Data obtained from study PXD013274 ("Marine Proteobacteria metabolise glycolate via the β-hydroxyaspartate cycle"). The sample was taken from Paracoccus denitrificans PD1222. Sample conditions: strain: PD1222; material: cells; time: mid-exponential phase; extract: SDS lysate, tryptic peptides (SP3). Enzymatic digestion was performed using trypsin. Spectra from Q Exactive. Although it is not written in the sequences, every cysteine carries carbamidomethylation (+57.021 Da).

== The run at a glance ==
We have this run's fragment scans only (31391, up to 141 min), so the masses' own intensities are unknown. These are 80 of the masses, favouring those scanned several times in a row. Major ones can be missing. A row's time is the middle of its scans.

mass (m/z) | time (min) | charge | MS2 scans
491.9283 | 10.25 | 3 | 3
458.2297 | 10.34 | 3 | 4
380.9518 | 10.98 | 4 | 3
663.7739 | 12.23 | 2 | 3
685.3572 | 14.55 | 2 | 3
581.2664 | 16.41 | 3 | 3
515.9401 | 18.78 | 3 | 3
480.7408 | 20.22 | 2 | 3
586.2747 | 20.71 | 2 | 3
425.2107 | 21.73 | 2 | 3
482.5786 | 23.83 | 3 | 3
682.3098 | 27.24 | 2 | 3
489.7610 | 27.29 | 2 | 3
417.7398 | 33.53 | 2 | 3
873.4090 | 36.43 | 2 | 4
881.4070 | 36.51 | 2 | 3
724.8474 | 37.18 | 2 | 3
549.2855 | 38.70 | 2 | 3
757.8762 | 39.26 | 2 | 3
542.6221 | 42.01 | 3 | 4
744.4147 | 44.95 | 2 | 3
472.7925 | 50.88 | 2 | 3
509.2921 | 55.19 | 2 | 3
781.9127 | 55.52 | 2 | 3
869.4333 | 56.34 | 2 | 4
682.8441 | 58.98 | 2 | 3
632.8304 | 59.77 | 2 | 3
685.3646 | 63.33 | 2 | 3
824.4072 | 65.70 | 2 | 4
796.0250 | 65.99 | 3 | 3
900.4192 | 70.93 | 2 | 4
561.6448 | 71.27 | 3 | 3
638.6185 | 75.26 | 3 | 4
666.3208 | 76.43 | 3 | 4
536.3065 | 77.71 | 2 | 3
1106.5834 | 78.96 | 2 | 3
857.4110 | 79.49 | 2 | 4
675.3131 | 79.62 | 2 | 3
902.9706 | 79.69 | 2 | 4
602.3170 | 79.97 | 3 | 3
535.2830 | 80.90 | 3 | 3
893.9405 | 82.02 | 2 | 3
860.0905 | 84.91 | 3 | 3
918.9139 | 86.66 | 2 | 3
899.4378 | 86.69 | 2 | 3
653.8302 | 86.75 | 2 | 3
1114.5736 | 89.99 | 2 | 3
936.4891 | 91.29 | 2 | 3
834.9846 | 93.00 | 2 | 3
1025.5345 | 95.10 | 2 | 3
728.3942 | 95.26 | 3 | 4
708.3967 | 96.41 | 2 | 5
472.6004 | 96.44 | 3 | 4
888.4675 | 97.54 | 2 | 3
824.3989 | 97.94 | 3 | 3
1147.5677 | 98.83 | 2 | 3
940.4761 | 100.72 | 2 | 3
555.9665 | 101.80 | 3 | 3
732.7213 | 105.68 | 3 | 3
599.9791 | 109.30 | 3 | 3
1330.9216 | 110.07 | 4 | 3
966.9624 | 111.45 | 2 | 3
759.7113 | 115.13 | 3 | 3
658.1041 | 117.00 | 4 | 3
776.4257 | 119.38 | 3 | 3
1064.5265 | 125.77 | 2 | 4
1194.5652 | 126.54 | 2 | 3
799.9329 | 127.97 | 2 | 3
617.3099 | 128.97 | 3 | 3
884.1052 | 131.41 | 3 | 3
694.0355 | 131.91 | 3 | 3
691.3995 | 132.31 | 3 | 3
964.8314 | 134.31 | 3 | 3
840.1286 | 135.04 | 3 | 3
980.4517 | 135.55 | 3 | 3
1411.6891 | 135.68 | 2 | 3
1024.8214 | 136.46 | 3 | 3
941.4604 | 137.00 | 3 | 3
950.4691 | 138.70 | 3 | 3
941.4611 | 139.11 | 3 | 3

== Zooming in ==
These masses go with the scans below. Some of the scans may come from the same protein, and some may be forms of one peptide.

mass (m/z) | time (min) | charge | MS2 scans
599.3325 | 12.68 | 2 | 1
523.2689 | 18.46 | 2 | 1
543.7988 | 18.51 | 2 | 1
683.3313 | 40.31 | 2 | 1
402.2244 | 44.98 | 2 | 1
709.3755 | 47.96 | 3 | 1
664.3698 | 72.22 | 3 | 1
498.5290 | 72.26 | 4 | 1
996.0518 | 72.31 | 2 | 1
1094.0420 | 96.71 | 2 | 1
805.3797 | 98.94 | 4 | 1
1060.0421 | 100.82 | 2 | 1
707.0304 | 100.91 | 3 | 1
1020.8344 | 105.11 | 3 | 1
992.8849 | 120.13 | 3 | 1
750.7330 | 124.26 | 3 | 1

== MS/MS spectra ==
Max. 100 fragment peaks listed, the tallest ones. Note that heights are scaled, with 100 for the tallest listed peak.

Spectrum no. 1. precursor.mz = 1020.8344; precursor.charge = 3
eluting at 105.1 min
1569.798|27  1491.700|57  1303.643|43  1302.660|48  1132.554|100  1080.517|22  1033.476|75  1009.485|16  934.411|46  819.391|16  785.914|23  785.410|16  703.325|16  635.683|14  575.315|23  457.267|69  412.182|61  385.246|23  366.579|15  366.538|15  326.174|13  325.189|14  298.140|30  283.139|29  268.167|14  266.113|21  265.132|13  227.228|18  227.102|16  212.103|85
Candidate peptides:
1) NPAEPVDGHFALGDAPGLGIVVDEDELASR - highly likely, 90%
Assigned peaks: 1132.554 (y10); 212.103 (b2); 1033.476 (y9); 412.182 (b4); 1491.700 (b15); 1302.660 (y12); 934.411 (y8); 298.140 (int PAE); 283.139 (b3); 1569.798 (y15); 785.914 (y15++ 13C); 575.315 (y5); 266.113 (b3-NH3); 819.391 (y7); 227.102 (int EP); 785.410 (y15++); 325.189 (int PGLG); 268.167 (int PGL); 265.132 (b3-H2O)

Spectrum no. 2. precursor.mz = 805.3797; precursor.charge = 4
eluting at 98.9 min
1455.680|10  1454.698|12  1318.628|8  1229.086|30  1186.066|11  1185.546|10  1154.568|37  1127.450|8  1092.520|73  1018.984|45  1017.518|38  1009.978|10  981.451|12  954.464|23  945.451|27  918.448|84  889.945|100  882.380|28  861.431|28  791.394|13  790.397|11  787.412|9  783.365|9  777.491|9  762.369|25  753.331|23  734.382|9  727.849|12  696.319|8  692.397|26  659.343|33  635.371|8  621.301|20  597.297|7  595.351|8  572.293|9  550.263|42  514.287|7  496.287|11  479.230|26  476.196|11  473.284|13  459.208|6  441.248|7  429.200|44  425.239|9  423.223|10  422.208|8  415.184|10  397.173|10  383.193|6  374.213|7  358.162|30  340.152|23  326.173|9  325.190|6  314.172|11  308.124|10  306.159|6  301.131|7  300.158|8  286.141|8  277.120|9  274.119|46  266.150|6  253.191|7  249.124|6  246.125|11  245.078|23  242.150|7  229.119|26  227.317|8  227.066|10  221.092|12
Candidate peptides:
1) ALEDLGYSWFEEPVQHYHVGAMGEVAQR - almost certain, 99%
Assigned peaks: 889.945 (y16++); 918.448 (y9); 1092.520 (y19++); 274.119 (int SW); 1018.984 (y18++); 429.200 (b4); 1017.518 (y10); 1154.568 (y11); 659.343 (y6); 1229.086 (y21++); 358.162 (int LED); 861.431 (y8); 945.451 (y17-H2O++); 229.119 (int DL); 762.369 (b7); 340.152 (int LED-H2O); 954.464 (y17++); 245.078 (int ED); 473.284 (y4); 221.092 (int GY); 1454.698 (y13); 727.849 (y13++); 246.125 (int SW-CO); 790.397 (y7); 314.172 (b3); 1185.546 (y20++); 308.124 (int GYS); 227.066 (int ED-H2O); 1009.978 (y18-H2O++); 415.184 (int EDLG); 326.173 (int EPV); 277.120 (int FE); 783.365 (y14-NH3++); 300.158 (int EVA); 286.141 (int DLG); 422.208 (y8-H2O++); 374.213 (y3); 301.131 (int HY); 249.124 (int FE-CO); 325.190 (int PVQ)

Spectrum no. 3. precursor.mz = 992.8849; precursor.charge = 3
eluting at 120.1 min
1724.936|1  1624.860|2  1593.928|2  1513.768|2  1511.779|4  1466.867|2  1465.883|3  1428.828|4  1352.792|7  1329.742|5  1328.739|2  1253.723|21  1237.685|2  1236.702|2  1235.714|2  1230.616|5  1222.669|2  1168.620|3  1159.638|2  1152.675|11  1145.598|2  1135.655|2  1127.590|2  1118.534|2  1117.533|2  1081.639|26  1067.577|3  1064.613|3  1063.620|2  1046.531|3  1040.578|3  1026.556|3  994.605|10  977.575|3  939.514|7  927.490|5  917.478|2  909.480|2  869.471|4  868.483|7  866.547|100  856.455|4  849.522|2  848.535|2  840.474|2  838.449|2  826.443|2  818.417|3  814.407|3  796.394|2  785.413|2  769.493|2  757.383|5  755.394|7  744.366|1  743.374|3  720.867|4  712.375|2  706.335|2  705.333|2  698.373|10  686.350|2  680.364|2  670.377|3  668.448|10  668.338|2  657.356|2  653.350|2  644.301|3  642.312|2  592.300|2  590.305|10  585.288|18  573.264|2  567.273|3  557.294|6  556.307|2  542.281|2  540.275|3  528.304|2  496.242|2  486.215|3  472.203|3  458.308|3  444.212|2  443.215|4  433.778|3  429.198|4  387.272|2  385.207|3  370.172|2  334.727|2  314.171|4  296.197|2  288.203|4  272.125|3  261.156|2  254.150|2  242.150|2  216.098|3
Candidate peptides:
1) AELDGVIGLAQTSQGALVTASQPTPLAVIR - almost certain, 99%
Assigned peaks: 866.547 (y8); 1081.639 (y10); 1253.723 (y12); 585.288 (b6); 1152.675 (y11); 668.448 (y6); 994.605 (y9); 698.373 (b7); 1352.792 (y13); 868.483 (b9); 939.514 (b10); 755.394 (b8); 557.294 (a6); 314.171 (b3); 1511.779 (b16); 288.203 (y2); 429.198 (b4); 1465.883 (y14); 385.207 (int LDGV); 1064.613 (y10-NH3); 486.215 (b5); 567.273 (b6-H2O); 1067.577 (b11); 433.778 (y8++); 458.308 (y4); 216.098 (int SQ); 272.125 (int DGV); 1168.620 (b12); 670.377 (a7); 977.575 (y9-NH3); 387.272 (y3); 334.727 (y6++); 1236.702 (y12-NH3); 769.493 (y7); 848.535 (y8-H2O); 242.150 (int GLA); 849.522 (y8-NH3); 1624.860 (b17); 1063.620 (y10-H2O); 1235.714 (y12-H2O); 1593.928 (y16); 1135.655 (y11-NH3); 680.364 (b7-H2O)

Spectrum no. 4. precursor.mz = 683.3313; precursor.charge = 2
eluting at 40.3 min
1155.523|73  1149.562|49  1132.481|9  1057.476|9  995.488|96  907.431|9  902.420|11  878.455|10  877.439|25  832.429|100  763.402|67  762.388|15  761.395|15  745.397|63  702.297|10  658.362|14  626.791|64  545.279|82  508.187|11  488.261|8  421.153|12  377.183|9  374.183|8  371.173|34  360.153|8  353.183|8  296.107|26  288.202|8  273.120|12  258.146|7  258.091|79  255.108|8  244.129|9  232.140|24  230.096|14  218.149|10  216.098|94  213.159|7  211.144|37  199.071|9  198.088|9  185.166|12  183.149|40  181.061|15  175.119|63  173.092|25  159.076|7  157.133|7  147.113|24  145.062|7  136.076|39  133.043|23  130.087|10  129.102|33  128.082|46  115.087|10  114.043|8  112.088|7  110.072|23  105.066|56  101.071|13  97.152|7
Candidate peptides:
1) LPCYSSIGGNAAR - almost certain, 99%
Assigned peaks: 832.429 (y9); 995.488 (y10); 545.279 (y6); 258.091 (int PC); 1155.523 (y11); 626.791 (y12++); 745.397 (y8); 175.119 (y1); 183.149 (a2); 136.076 (immonium Y); 211.144 (b2); 371.173 (b3); 133.043 (immonium C(cam)); 658.362 (y7); 230.096 (int PC-CO); 421.153 (int PCY); 508.187 (int PCYS); 488.261 (y5); 258.146 (int SIG); 112.088 (immonium R-NH3)

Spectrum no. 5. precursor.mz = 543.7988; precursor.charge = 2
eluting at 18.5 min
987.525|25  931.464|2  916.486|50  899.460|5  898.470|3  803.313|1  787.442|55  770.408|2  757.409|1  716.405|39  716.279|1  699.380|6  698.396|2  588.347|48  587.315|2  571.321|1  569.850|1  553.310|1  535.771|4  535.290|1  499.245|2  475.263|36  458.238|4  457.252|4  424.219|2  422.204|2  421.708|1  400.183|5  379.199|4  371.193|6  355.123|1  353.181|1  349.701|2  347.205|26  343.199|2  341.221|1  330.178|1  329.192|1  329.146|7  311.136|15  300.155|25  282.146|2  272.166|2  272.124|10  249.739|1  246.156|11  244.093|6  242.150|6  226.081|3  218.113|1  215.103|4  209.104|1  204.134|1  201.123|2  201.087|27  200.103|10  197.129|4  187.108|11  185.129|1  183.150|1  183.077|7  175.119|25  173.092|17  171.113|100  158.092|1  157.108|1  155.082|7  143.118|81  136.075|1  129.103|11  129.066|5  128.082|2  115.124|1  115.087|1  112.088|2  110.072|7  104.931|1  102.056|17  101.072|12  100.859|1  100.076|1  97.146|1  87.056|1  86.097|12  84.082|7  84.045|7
Candidate peptides:
1) VAEAQLQTAR - almost certain, 99%
Assigned peaks: 171.113 (b2); 143.118 (a2); 787.442 (y7); 916.486 (y8); 588.347 (y5); 716.405 (y6); 475.263 (y4); 201.087 (int AE); 347.205 (y3); 175.119 (y1); 987.525 (y9); 300.155 (b3); 173.092 (int TA); 102.056 (immonium E); 311.136 (int EAQ-H2O); 86.097 (immonium L/I); 101.072 (immonium Q); 246.156 (y2); 200.103 (int AQ); 272.124 (int AEA); 84.045 (immonium E-H2O); 329.146 (int EAQ); 155.082 (int TA-H2O); 183.077 (int AE-H2O); 242.150 (int QL); 699.380 (y6-NH3); 371.193 (b4); 899.460 (y8-NH3); 400.183 (int AEAQ); 458.238 (y4-NH3); 457.252 (y4-H2O); 898.470 (y8-H2O); 343.199 (a4); 112.088 (immonium R-NH3); 282.146 (b3-H2O); 349.701 (y6-H2O++); 698.396 (y6-H2O); 535.290 (parent-NH3++); 330.178 (y3-NH3); 353.181 (b4-H2O); 157.108 (y1-H2O); 158.092 (y1-NH3); 571.321 (y5-NH3); 329.192 (y3-H2O)

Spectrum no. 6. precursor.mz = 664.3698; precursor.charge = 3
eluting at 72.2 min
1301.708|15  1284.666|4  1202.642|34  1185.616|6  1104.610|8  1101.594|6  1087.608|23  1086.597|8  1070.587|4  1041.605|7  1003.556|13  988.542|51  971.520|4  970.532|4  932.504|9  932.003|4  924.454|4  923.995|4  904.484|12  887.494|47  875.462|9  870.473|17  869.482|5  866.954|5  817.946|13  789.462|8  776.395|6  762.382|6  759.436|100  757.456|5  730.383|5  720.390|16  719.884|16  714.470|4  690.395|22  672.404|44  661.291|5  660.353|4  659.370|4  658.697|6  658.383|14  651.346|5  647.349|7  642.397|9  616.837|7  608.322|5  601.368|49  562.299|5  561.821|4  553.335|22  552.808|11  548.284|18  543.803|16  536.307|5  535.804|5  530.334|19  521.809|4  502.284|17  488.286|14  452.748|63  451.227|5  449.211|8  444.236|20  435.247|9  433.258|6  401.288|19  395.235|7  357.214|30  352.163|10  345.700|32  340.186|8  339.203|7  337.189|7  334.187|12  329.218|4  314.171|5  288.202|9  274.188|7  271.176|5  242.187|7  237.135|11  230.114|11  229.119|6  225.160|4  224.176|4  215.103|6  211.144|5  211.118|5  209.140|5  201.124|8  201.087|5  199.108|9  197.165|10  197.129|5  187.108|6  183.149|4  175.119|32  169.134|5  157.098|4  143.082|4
Candidate peptides:
1) KLDPVHVDVTQSAAELIR - almost certain, 99%
Assigned peaks: 759.436 (y7); 452.748 (b8++); 988.542 (y9); 601.368 (y5); 887.494 (y8); 672.404 (y6); 1202.642 (y11); 345.700 (b6++); 175.119 (y1); 357.214 (b3); 1087.608 (y10); 553.335 (b5); 690.395 (b6); 444.236 (b8-NH3++); 530.334 (y4); 401.288 (y3); 548.284 (int PVHVD); 502.284 (b9++); 870.473 (y8-NH3); 720.390 (y13++ 13C); 543.803 (b10-H2O++); 719.884 (y13++); 1301.708 (y12); 817.946 (y15++); 1003.556 (b9); 904.484 (b8); 334.187 (int PVH); 552.808 (b10++); 230.114 (int TQ); 237.135 (int VH); 352.163 (int HVD); 932.504 (y17++ 13C); 288.202 (y2); 435.247 (y8-H2O++); 875.462 (y16++); 1104.610 (b10); 201.124 (int VT); 1086.597 (b10-H2O); 449.211 (int DPVH); 340.186 (b3-NH3); 789.462 (b7); 339.203 (b3-H2O); 647.349 (int PVHVDV); 616.837 (b11++); 337.189 (b6-NH3++); 395.235 (b7++); 242.187 (b2); 215.103 (int VD); 658.697 (parent-NH3+++); 187.108 (int VD-CO); 433.258 (int PVHV); 229.119 (int LD); 1185.616 (y11-NH3); 271.176 (y2-NH3); 209.140 (int VH-CO); 451.227 (int VHVD); 869.482 (y8-H2O); 201.087 (int AE); 169.134 (int PV-CO); 866.954 (y16-NH3++); 608.322 (b11-NH3++); 314.171 (int VDV); 197.129 (int PV); 536.307 (b5-NH3); 932.003 (y17++); 1070.587 (y10-NH3); 971.520 (y9-NH3); 329.218 (a3); 224.176 (b2-H2O); 660.353 (b12++); 970.532 (y9-H2O); 143.082 (int AA); 225.160 (b2-NH3)

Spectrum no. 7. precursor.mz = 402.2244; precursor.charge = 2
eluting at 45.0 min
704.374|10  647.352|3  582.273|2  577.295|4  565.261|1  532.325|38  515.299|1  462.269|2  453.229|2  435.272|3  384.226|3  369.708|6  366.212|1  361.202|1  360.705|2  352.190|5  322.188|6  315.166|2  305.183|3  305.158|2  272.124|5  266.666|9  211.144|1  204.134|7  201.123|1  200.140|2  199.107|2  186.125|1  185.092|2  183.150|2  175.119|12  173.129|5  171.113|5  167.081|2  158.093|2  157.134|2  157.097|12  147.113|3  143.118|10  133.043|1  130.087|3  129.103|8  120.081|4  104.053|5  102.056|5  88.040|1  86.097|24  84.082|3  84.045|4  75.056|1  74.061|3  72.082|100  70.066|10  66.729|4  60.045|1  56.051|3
Candidate peptides:
1) VGDPLFR - almost certain, 99%
Assigned peaks: 72.082 (immonium V); 532.325 (y4); 86.097 (immonium L/I); 175.119 (y1); 157.097 (b2); 70.066 (immonium P); 704.374 (y6); 266.666 (y4++); 129.103 (a2); 322.188 (y2); 272.124 (b3); 120.081 (immonium F); 435.272 (y3); 647.352 (y5); 183.150 (int PL-CO); 158.093 (y1-NH3); 305.158 (y2-NH3); 515.299 (y4-NH3); 211.144 (int PL); 88.040 (immonium D)

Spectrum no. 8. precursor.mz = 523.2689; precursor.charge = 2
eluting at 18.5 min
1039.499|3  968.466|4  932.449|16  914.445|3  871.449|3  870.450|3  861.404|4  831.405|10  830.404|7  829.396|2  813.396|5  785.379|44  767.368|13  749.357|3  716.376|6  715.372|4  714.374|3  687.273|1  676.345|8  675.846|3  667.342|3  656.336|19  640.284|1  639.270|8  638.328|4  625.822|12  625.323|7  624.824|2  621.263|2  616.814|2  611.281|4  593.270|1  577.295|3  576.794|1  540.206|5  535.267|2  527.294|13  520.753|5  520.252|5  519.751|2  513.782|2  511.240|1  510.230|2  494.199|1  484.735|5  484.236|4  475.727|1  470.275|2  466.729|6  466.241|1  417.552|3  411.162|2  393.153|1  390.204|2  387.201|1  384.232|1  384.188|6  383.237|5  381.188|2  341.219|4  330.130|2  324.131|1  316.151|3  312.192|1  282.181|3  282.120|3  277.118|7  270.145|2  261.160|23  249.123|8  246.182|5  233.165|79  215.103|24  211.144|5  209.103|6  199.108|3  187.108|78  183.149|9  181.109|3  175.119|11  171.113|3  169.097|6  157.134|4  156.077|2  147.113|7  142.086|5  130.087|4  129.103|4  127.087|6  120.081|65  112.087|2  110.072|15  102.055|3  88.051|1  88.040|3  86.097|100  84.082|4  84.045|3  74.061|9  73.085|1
Candidate peptides:
1) LFEEGSHVK - almost certain, 99%
Assigned peaks: 86.097 (immonium L/I); 233.165 (a2); 120.081 (immonium F); 785.379 (y7); 261.160 (b2); 656.336 (y6); 932.449 (y8); 110.072 (immonium H); 527.294 (y5); 767.368 (y7-H2O); 249.123 (int FE-CO); 147.113 (y1); 277.118 (int FE); 384.188 (y7-H2O++); 466.729 (y8++); 383.237 (y3); 246.182 (y2); 84.082 (immonium K-NH3); 638.328 (y6-H2O); 130.087 (y1-NH3); 129.103 (y1-H2O); 914.445 (y8-H2O); 282.120 (int GSH); 84.045 (immonium E-H2O); 102.055 (immonium E); 411.162 (int EGSH); 381.188 (int GSHV); 390.204 (b3); 470.275 (y4)

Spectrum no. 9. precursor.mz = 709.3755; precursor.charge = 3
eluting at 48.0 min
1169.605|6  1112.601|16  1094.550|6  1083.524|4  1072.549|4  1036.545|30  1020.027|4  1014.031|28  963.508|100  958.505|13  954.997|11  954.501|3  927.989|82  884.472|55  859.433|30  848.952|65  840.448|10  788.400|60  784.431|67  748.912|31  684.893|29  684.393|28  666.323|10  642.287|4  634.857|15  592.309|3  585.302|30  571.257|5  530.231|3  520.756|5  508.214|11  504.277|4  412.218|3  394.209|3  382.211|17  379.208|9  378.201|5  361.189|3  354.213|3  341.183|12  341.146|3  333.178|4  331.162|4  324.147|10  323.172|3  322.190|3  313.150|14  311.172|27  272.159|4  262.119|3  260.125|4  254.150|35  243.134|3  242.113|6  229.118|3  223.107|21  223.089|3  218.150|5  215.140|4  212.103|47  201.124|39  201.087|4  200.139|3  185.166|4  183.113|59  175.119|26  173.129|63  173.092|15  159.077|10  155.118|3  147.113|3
Candidate peptides:
1) VTASAEAEVRPQVNGIVTER - almost certain, 99%
Assigned peaks: 963.508 (y18++); 927.989 (y17++); 784.431 (y14++); 848.952 (y15++); 173.129 (a2); 183.113 (b2-H2O); 884.472 (y16++); 201.124 (b2); 254.150 (b3-H2O); 748.912 (y13++); 684.893 (y12++ 13C); 1014.031 (y19++); 684.393 (y12++); 175.119 (y1); 1112.601 (y10); 634.857 (y11++); 173.092 (int TA); 341.183 (b4-H2O); 954.997 (y18-NH3++); 159.077 (int AS); 840.448 (y15-NH3++); 242.113 (int TAS-H2O); 1094.550 (b11-NH3); 260.125 (int TAS); 331.162 (int TASA); 272.159 (b3); 504.277 (y4); 201.087 (int AE); 954.501 (y18-H2O++); 229.118 (int EV); 412.218 (b5-H2O)

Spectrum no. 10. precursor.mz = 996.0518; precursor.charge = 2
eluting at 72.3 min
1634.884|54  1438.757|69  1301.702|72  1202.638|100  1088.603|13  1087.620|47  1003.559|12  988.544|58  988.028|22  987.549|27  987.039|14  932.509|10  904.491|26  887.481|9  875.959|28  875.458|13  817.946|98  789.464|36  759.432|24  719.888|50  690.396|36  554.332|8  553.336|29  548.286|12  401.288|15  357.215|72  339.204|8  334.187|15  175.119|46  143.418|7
Same neutral mass as scan 6, at another charge and at about the same time. Shared peaks include that scan's y7, y9, y10, y11, y12, y13++, y15++ and y16++.
Candidate peptides:
1) KLDPVHVDVTQSAAELIR - almost certain, 99%
Assigned peaks: 1202.638 (y11); 817.946 (y15++); 357.215 (b3); 1301.702 (y12); 1438.757 (y13); 988.544 (y9); 1634.884 (y15); 719.888 (y13++); 1087.620 (y10); 175.119 (y1); 690.396 (b6); 789.464 (b7); 553.336 (b5); 987.549 (parent-NH3++); 904.491 (b8); 759.432 (y7); 334.187 (int PVH); 401.288 (y3); 987.039 (parent-H2O++); 875.458 (y16++); 548.286 (int PVHVD); 1003.559 (b9); 339.204 (b3-H2O)

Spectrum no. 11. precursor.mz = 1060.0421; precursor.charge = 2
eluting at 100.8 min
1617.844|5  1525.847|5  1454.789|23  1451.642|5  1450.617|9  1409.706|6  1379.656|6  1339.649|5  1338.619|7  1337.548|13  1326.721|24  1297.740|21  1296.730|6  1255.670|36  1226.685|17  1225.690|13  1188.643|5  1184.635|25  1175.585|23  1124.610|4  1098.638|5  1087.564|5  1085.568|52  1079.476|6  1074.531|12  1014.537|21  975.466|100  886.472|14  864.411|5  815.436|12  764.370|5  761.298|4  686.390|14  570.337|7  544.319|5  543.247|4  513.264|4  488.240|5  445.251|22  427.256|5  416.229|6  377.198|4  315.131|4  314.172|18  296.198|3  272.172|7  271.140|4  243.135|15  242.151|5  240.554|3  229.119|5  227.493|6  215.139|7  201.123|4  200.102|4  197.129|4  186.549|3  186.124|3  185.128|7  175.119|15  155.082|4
Candidate peptides:
1) IDATTYQAAVAQAEAAVAQAR - almost certain, 99%
Assigned peaks: 1085.568 (y11); 1255.670 (y13); 1184.635 (y12); 1326.721 (y14); 1454.789 (y15); 445.251 (y4); 1014.537 (y10); 175.119 (y1); 886.472 (y9); 686.390 (y7); 815.436 (y8); 864.411 (b8); 242.151 (int AAV); 1617.844 (y16); 544.319 (y5); 229.119 (b2); 201.123 (a2); 200.102 (int QA); 271.140 (int QAA)

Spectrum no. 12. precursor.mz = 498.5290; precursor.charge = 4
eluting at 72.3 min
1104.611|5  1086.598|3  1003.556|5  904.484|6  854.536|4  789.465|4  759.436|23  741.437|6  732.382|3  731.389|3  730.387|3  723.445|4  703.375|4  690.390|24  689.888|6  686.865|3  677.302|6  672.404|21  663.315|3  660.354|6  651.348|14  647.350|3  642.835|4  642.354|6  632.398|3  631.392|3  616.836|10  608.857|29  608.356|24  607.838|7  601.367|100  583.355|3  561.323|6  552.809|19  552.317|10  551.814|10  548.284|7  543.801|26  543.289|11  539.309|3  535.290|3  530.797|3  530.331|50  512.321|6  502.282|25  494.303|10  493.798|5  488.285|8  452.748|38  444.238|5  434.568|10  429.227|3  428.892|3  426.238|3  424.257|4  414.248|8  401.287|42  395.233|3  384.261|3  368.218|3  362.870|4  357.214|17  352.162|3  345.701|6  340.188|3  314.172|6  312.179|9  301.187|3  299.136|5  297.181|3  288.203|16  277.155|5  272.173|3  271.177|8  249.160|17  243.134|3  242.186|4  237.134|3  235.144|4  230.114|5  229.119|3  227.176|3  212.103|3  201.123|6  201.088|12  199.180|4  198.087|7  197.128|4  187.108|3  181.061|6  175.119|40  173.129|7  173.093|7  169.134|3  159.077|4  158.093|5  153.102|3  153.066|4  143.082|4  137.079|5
The same neutral mass as scan 6, in a different charge state and at about the same time. The peaks in common include that scan's b12++, y1, y2, y3, y4, y5, y6 and y7.
Candidate peptides:
1) KLDPVHVDVTQSAAELIR - almost certain, 99%
Assigned peaks: 601.367 (y5); 530.331 (y4); 401.287 (y3); 175.119 (y1); 452.748 (b8++); 543.801 (b10-H2O++); 502.282 (b9++); 690.390 (b6); 759.436 (y7); 672.404 (y6); 552.809 (b10++); 357.214 (b3); 288.203 (y2); 201.088 (int AE); 616.836 (b11++); 271.177 (y2-NH3); 173.129 (int VT-CO); 173.093 (int AE-CO); 548.284 (int PVHVD); 345.701 (b6++); 660.354 (b12++); 512.321 (y4-H2O); 314.172 (int VDV); 904.484 (b8); 642.354 (y12-H2O++); 201.123 (int VT); 1003.556 (b9); 230.114 (int TQ); 1104.611 (b10); 158.093 (y1-NH3); 444.238 (b8-NH3++); 789.465 (b7); 143.082 (int AA); 197.128 (int PV); 199.180 (int LI-CO); 242.186 (b2); 159.077 (int SA); 647.350 (int PVHVDV); 340.188 (b3-NH3); 227.176 (int LI); 395.233 (b7++); 731.389 (b14++); 583.355 (y5-H2O); 301.187 (y5++); 229.119 (int LD); 212.103 (int TQ-H2O); 1086.598 (b10-H2O); 243.134 (int EL); 169.134 (int PV-CO); 352.162 (int HVD); 237.134 (int VH); 384.261 (y3-NH3); 686.865 (b13-H2O++)

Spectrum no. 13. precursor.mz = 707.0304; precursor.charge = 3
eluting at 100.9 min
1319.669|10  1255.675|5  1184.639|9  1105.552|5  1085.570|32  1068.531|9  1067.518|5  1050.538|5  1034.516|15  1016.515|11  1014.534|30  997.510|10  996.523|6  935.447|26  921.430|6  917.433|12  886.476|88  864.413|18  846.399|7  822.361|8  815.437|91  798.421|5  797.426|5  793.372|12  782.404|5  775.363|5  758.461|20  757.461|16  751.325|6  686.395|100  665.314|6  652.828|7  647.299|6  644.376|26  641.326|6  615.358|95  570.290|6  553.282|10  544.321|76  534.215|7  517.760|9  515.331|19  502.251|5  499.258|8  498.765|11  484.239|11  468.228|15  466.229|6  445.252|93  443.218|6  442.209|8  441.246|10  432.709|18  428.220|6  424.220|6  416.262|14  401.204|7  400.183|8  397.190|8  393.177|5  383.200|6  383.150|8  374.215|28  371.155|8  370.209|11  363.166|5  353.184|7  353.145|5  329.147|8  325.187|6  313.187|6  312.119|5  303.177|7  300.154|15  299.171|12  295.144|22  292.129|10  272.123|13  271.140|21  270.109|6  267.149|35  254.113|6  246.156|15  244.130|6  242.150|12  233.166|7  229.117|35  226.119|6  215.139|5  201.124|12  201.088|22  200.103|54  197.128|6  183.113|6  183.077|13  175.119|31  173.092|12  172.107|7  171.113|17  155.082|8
The same neutral mass as scan 11, at another charge and at about the same time. The peaks in common include that scan's y5, y7, y8, y9, y10, y11, y12 and y13.
Candidate peptides:
1) IDATTYQAAVAQAEAAVAQAR - almost certain, 99%
Assigned peaks: 686.395 (y7); 615.358 (y6); 445.252 (y4); 815.437 (y8); 886.476 (y9); 544.321 (y5); 200.103 (int QA); 229.117 (b2); 1085.570 (y11); 175.119 (y1); 1014.534 (y10); 374.215 (y3); 935.447 (b9); 201.088 (int AE); 271.140 (int QAA); 864.413 (b8); 171.113 (int AV); 246.156 (y2); 1034.516 (b10); 300.154 (b3); 183.077 (int AE-H2O); 272.123 (int AEA); 173.092 (int AT); 299.171 (int VAQ); 917.433 (b9-H2O); 242.150 (int AAV); 793.372 (b7); 201.124 (a2); 484.239 (b5-H2O); 498.765 (y10-H2O++); 370.209 (int QAAV); 292.129 (int YQ); 997.510 (y10-NH3); 1184.639 (y12); 400.183 (int AQAE); 499.258 (y10-NH3++); 329.147 (int QAE); 155.082 (int AT-H2O); 846.399 (b8-H2O); 401.204 (b4); 172.107 (int QA-CO); 313.187 (int AAVA); 647.299 (b6-H2O); 254.113 (int AEA-H2O); 665.314 (b6); 996.523 (y10-H2O); 1255.675 (y13); 502.251 (b5); 363.166 (int YQA); 393.177 (int TYQ); 1105.552 (b11); 775.363 (b7-H2O); 797.426 (y8-H2O)

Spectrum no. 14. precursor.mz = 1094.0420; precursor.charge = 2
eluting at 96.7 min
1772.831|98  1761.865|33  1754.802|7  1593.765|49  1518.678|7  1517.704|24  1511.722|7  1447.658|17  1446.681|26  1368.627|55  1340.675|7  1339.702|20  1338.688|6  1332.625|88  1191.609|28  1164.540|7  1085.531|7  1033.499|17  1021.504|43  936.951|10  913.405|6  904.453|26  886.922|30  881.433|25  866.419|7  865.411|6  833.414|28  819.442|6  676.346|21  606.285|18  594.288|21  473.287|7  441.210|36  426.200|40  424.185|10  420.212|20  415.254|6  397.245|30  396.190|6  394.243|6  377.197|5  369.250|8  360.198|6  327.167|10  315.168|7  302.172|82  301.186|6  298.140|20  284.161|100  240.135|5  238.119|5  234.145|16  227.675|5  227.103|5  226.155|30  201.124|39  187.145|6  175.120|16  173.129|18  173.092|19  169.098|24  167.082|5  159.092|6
Candidate peptides:
1) SLTLPSAANPAMEAGGLWGESK - almost certain, 99%
Assigned peaks: 284.161 (b3-H2O); 1772.831 (y18); 1332.625 (y13); 302.172 (b3); 201.124 (b2); 441.210 (int PSAAN); 886.922 (y18++); 397.245 (b4-H2O); 833.414 (y8); 904.453 (y9); 1446.681 (y14); 1517.704 (y15); 169.098 (int PA); 420.212 (y4); 173.129 (a2); 606.285 (y5); 1033.499 (y10); 234.145 (y2); 327.167 (int PSAA); 1164.540 (y11); 1754.802 (y18-H2O); 1085.531 (parent-NH3++); 415.254 (b4); 159.092 (immonium W)

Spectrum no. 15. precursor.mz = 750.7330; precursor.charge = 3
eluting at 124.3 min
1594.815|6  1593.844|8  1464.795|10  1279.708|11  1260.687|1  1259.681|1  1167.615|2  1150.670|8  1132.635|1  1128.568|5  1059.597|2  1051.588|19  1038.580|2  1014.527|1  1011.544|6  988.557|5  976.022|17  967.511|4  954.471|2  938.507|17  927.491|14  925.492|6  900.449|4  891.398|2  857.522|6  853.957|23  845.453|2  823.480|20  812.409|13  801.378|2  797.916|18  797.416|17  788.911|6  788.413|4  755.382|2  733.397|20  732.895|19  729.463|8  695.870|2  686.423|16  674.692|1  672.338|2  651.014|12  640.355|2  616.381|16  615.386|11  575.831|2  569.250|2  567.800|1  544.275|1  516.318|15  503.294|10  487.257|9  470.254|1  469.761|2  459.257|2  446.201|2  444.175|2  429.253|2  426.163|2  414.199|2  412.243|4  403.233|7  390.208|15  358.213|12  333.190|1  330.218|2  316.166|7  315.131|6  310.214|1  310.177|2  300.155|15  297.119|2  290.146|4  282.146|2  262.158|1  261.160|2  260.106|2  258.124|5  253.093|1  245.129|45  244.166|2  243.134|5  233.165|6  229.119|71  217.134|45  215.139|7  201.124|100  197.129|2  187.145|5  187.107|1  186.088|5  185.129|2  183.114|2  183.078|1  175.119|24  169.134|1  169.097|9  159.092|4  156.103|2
Candidate peptides:
1) DIAPFLEGQEVLDHAVLLDR - almost certain, 99%
Assigned peaks: 201.124 (a2); 229.119 (b2); 217.134 (int PF-CO); 245.129 (int PF); 175.119 (y1); 853.957 (y15++); 823.480 (y7); 733.397 (y13++ 13C); 1051.588 (y9); 732.895 (y13++); 797.916 (y14++ 13C); 938.507 (y8); 797.416 (y14++); 976.022 (y17++); 686.423 (y6); 516.318 (y4); 300.155 (b3); 927.491 (y16++); 651.014 (y17+++); 358.213 (int PFL); 1279.708 (y11); 615.386 (y5); 1464.795 (y13); 169.097 (int AP); 487.257 (int PFLE); 1150.670 (y10); 1593.844 (y14); 403.233 (y3); 316.166 (int APF); 215.139 (int LE-CO); 315.131 (int EGQ); 233.165 (int FL-CO); 1011.544 (y18++); 788.911 (y14-NH3++); 243.134 (int LE); 186.088 (int GQ); 788.413 (y14-H2O++); 412.243 (y7++); 290.146 (y2); 967.511 (y17-NH3++); 261.160 (int FL); 469.761 (y8++); 414.199 (int GQEV); 429.253 (int IAPF); 444.175 (int EGQE); 297.119 (int EGQ-H2O); 672.338 (int PFLEGQ); 695.870 (y12-NH3++); 640.355 (y11++); 282.146 (b3-H2O); 954.471 (b9-NH3); 185.129 (int IA); 575.831 (y10++); 845.453 (y15-NH3++); 674.692 (y18+++); 544.275 (b5); 1132.635 (y10-H2O); 253.093 (int DH)
Probably mixed in: M(+15.99)KDLSANDVEAAMQIILGSAR, charge 3, m/z 750.38; its peaks: 333.190 (y3); 390.208 (y4); 503.294 (y5); 616.381 (y6); 729.463 (y7); 857.522 (y8); 988.557 (y9); 1059.597 (y10); 1259.681 (y12)

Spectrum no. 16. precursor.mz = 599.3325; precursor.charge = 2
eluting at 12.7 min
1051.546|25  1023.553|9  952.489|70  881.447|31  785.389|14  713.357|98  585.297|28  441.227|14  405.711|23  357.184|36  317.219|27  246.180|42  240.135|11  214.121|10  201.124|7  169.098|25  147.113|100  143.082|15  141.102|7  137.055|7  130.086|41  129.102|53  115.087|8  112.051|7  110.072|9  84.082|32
Candidate peptides:
1) RVEAEQPAAVK - almost certain, 99%
Assigned peaks: 147.113 (y1); 713.357 (b6); 952.489 (b9); 129.102 (y1-H2O); 246.180 (y2); 130.086 (y1-NH3); 357.184 (b6++); 84.082 (immonium K-NH3); 881.447 (b8); 585.297 (b5); 317.219 (y3); 1051.546 (b10); 169.098 (int PA); 405.711 (b7++); 143.082 (int AA); 441.227 (b8++); 240.135 (int PAA); 1023.553 (y10-H2O); 115.087 (int AA-CO); 141.102 (int PA-CO)

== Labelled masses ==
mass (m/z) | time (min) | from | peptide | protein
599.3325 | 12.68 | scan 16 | RVEAEQPAAVK | Mandelate racemase/muconate lactonizing enzyme, C-terminal domain protein (A1AYL4)
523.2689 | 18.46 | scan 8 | LFEEGSHVK | Efflux transporter, RND family, MFP subunit (A1B2Y3)
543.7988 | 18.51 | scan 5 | VAEAQLQTAR | Efflux transporter, RND family, MFP subunit (A1B2Y3)
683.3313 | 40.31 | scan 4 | LPCYSSIGGNAAR | Mandelate racemase/muconate lactonizing enzyme, C-terminal domain protein (A1AYL4)
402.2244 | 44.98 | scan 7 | VGDPLFR | Efflux transporter, RND family, MFP subunit (A1B2Y3)
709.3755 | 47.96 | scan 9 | VTASAEAEVRPQVNGIVTER | Efflux transporter, RND family, MFP subunit (A1B2Y3)
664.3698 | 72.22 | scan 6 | KLDPVHVDVTQSAAELIR | Efflux transporter, RND family, MFP subunit (A1B2Y3)
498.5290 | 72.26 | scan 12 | KLDPVHVDVTQSAAELIR | Efflux transporter, RND family, MFP subunit (A1B2Y3)
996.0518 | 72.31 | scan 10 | KLDPVHVDVTQSAAELIR | Efflux transporter, RND family, MFP subunit (A1B2Y3)
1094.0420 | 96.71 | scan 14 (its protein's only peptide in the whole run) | SLTLPSAANPAMEAGGLWGESK | ATP-grasp domain-containing protein (A1BBT8) (rests on one peptide)
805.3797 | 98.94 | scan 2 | ALEDLGYSWFEEPVQHYHVGAMGEVAQR | Mandelate racemase/muconate lactonizing enzyme, C-terminal domain protein (A1AYL4)
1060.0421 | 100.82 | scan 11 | IDATTYQAAVAQAEAAVAQAR | Efflux transporter, RND family, MFP subunit (A1B2Y3)
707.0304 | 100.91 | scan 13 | IDATTYQAAVAQAEAAVAQAR | Efflux transporter, RND family, MFP subunit (A1B2Y3)
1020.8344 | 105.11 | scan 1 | NPAEPVDGHFALGDAPGLGIVVDEDELASR | Mandelate racemase/muconate lactonizing enzyme, C-terminal domain protein (A1AYL4)
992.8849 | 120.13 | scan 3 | AELDGVIGLAQTSQGALVTASQPTPLAVIR | Efflux transporter, RND family, MFP subunit (A1B2Y3)
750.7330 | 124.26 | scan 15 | DIAPFLEGQEVLDHAVLLDR | Mandelate racemase/muconate lactonizing enzyme, C-terminal domain protein (A1AYL4)

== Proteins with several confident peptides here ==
- Scans 1, 2, 4, 15 and 16: 5 peptides of Mandelate racemase/muconate lactonizing enzyme, C-terminal domain protein (Pden_0244, A1AYL4). These scans cover residues 56-75, 124-136, 148-158, 211-238 and 336-365 of its 383 residues.
- Scans 3, 5, 6, 7, 8, 9, 10, 11, 12 and 13: 7 peptides of Efflux transporter, RND family, MFP subunit (Pden_1780, A1B2Y3). These scans cover residues 58-114, 157-166 and 176-223 of its 451 residues.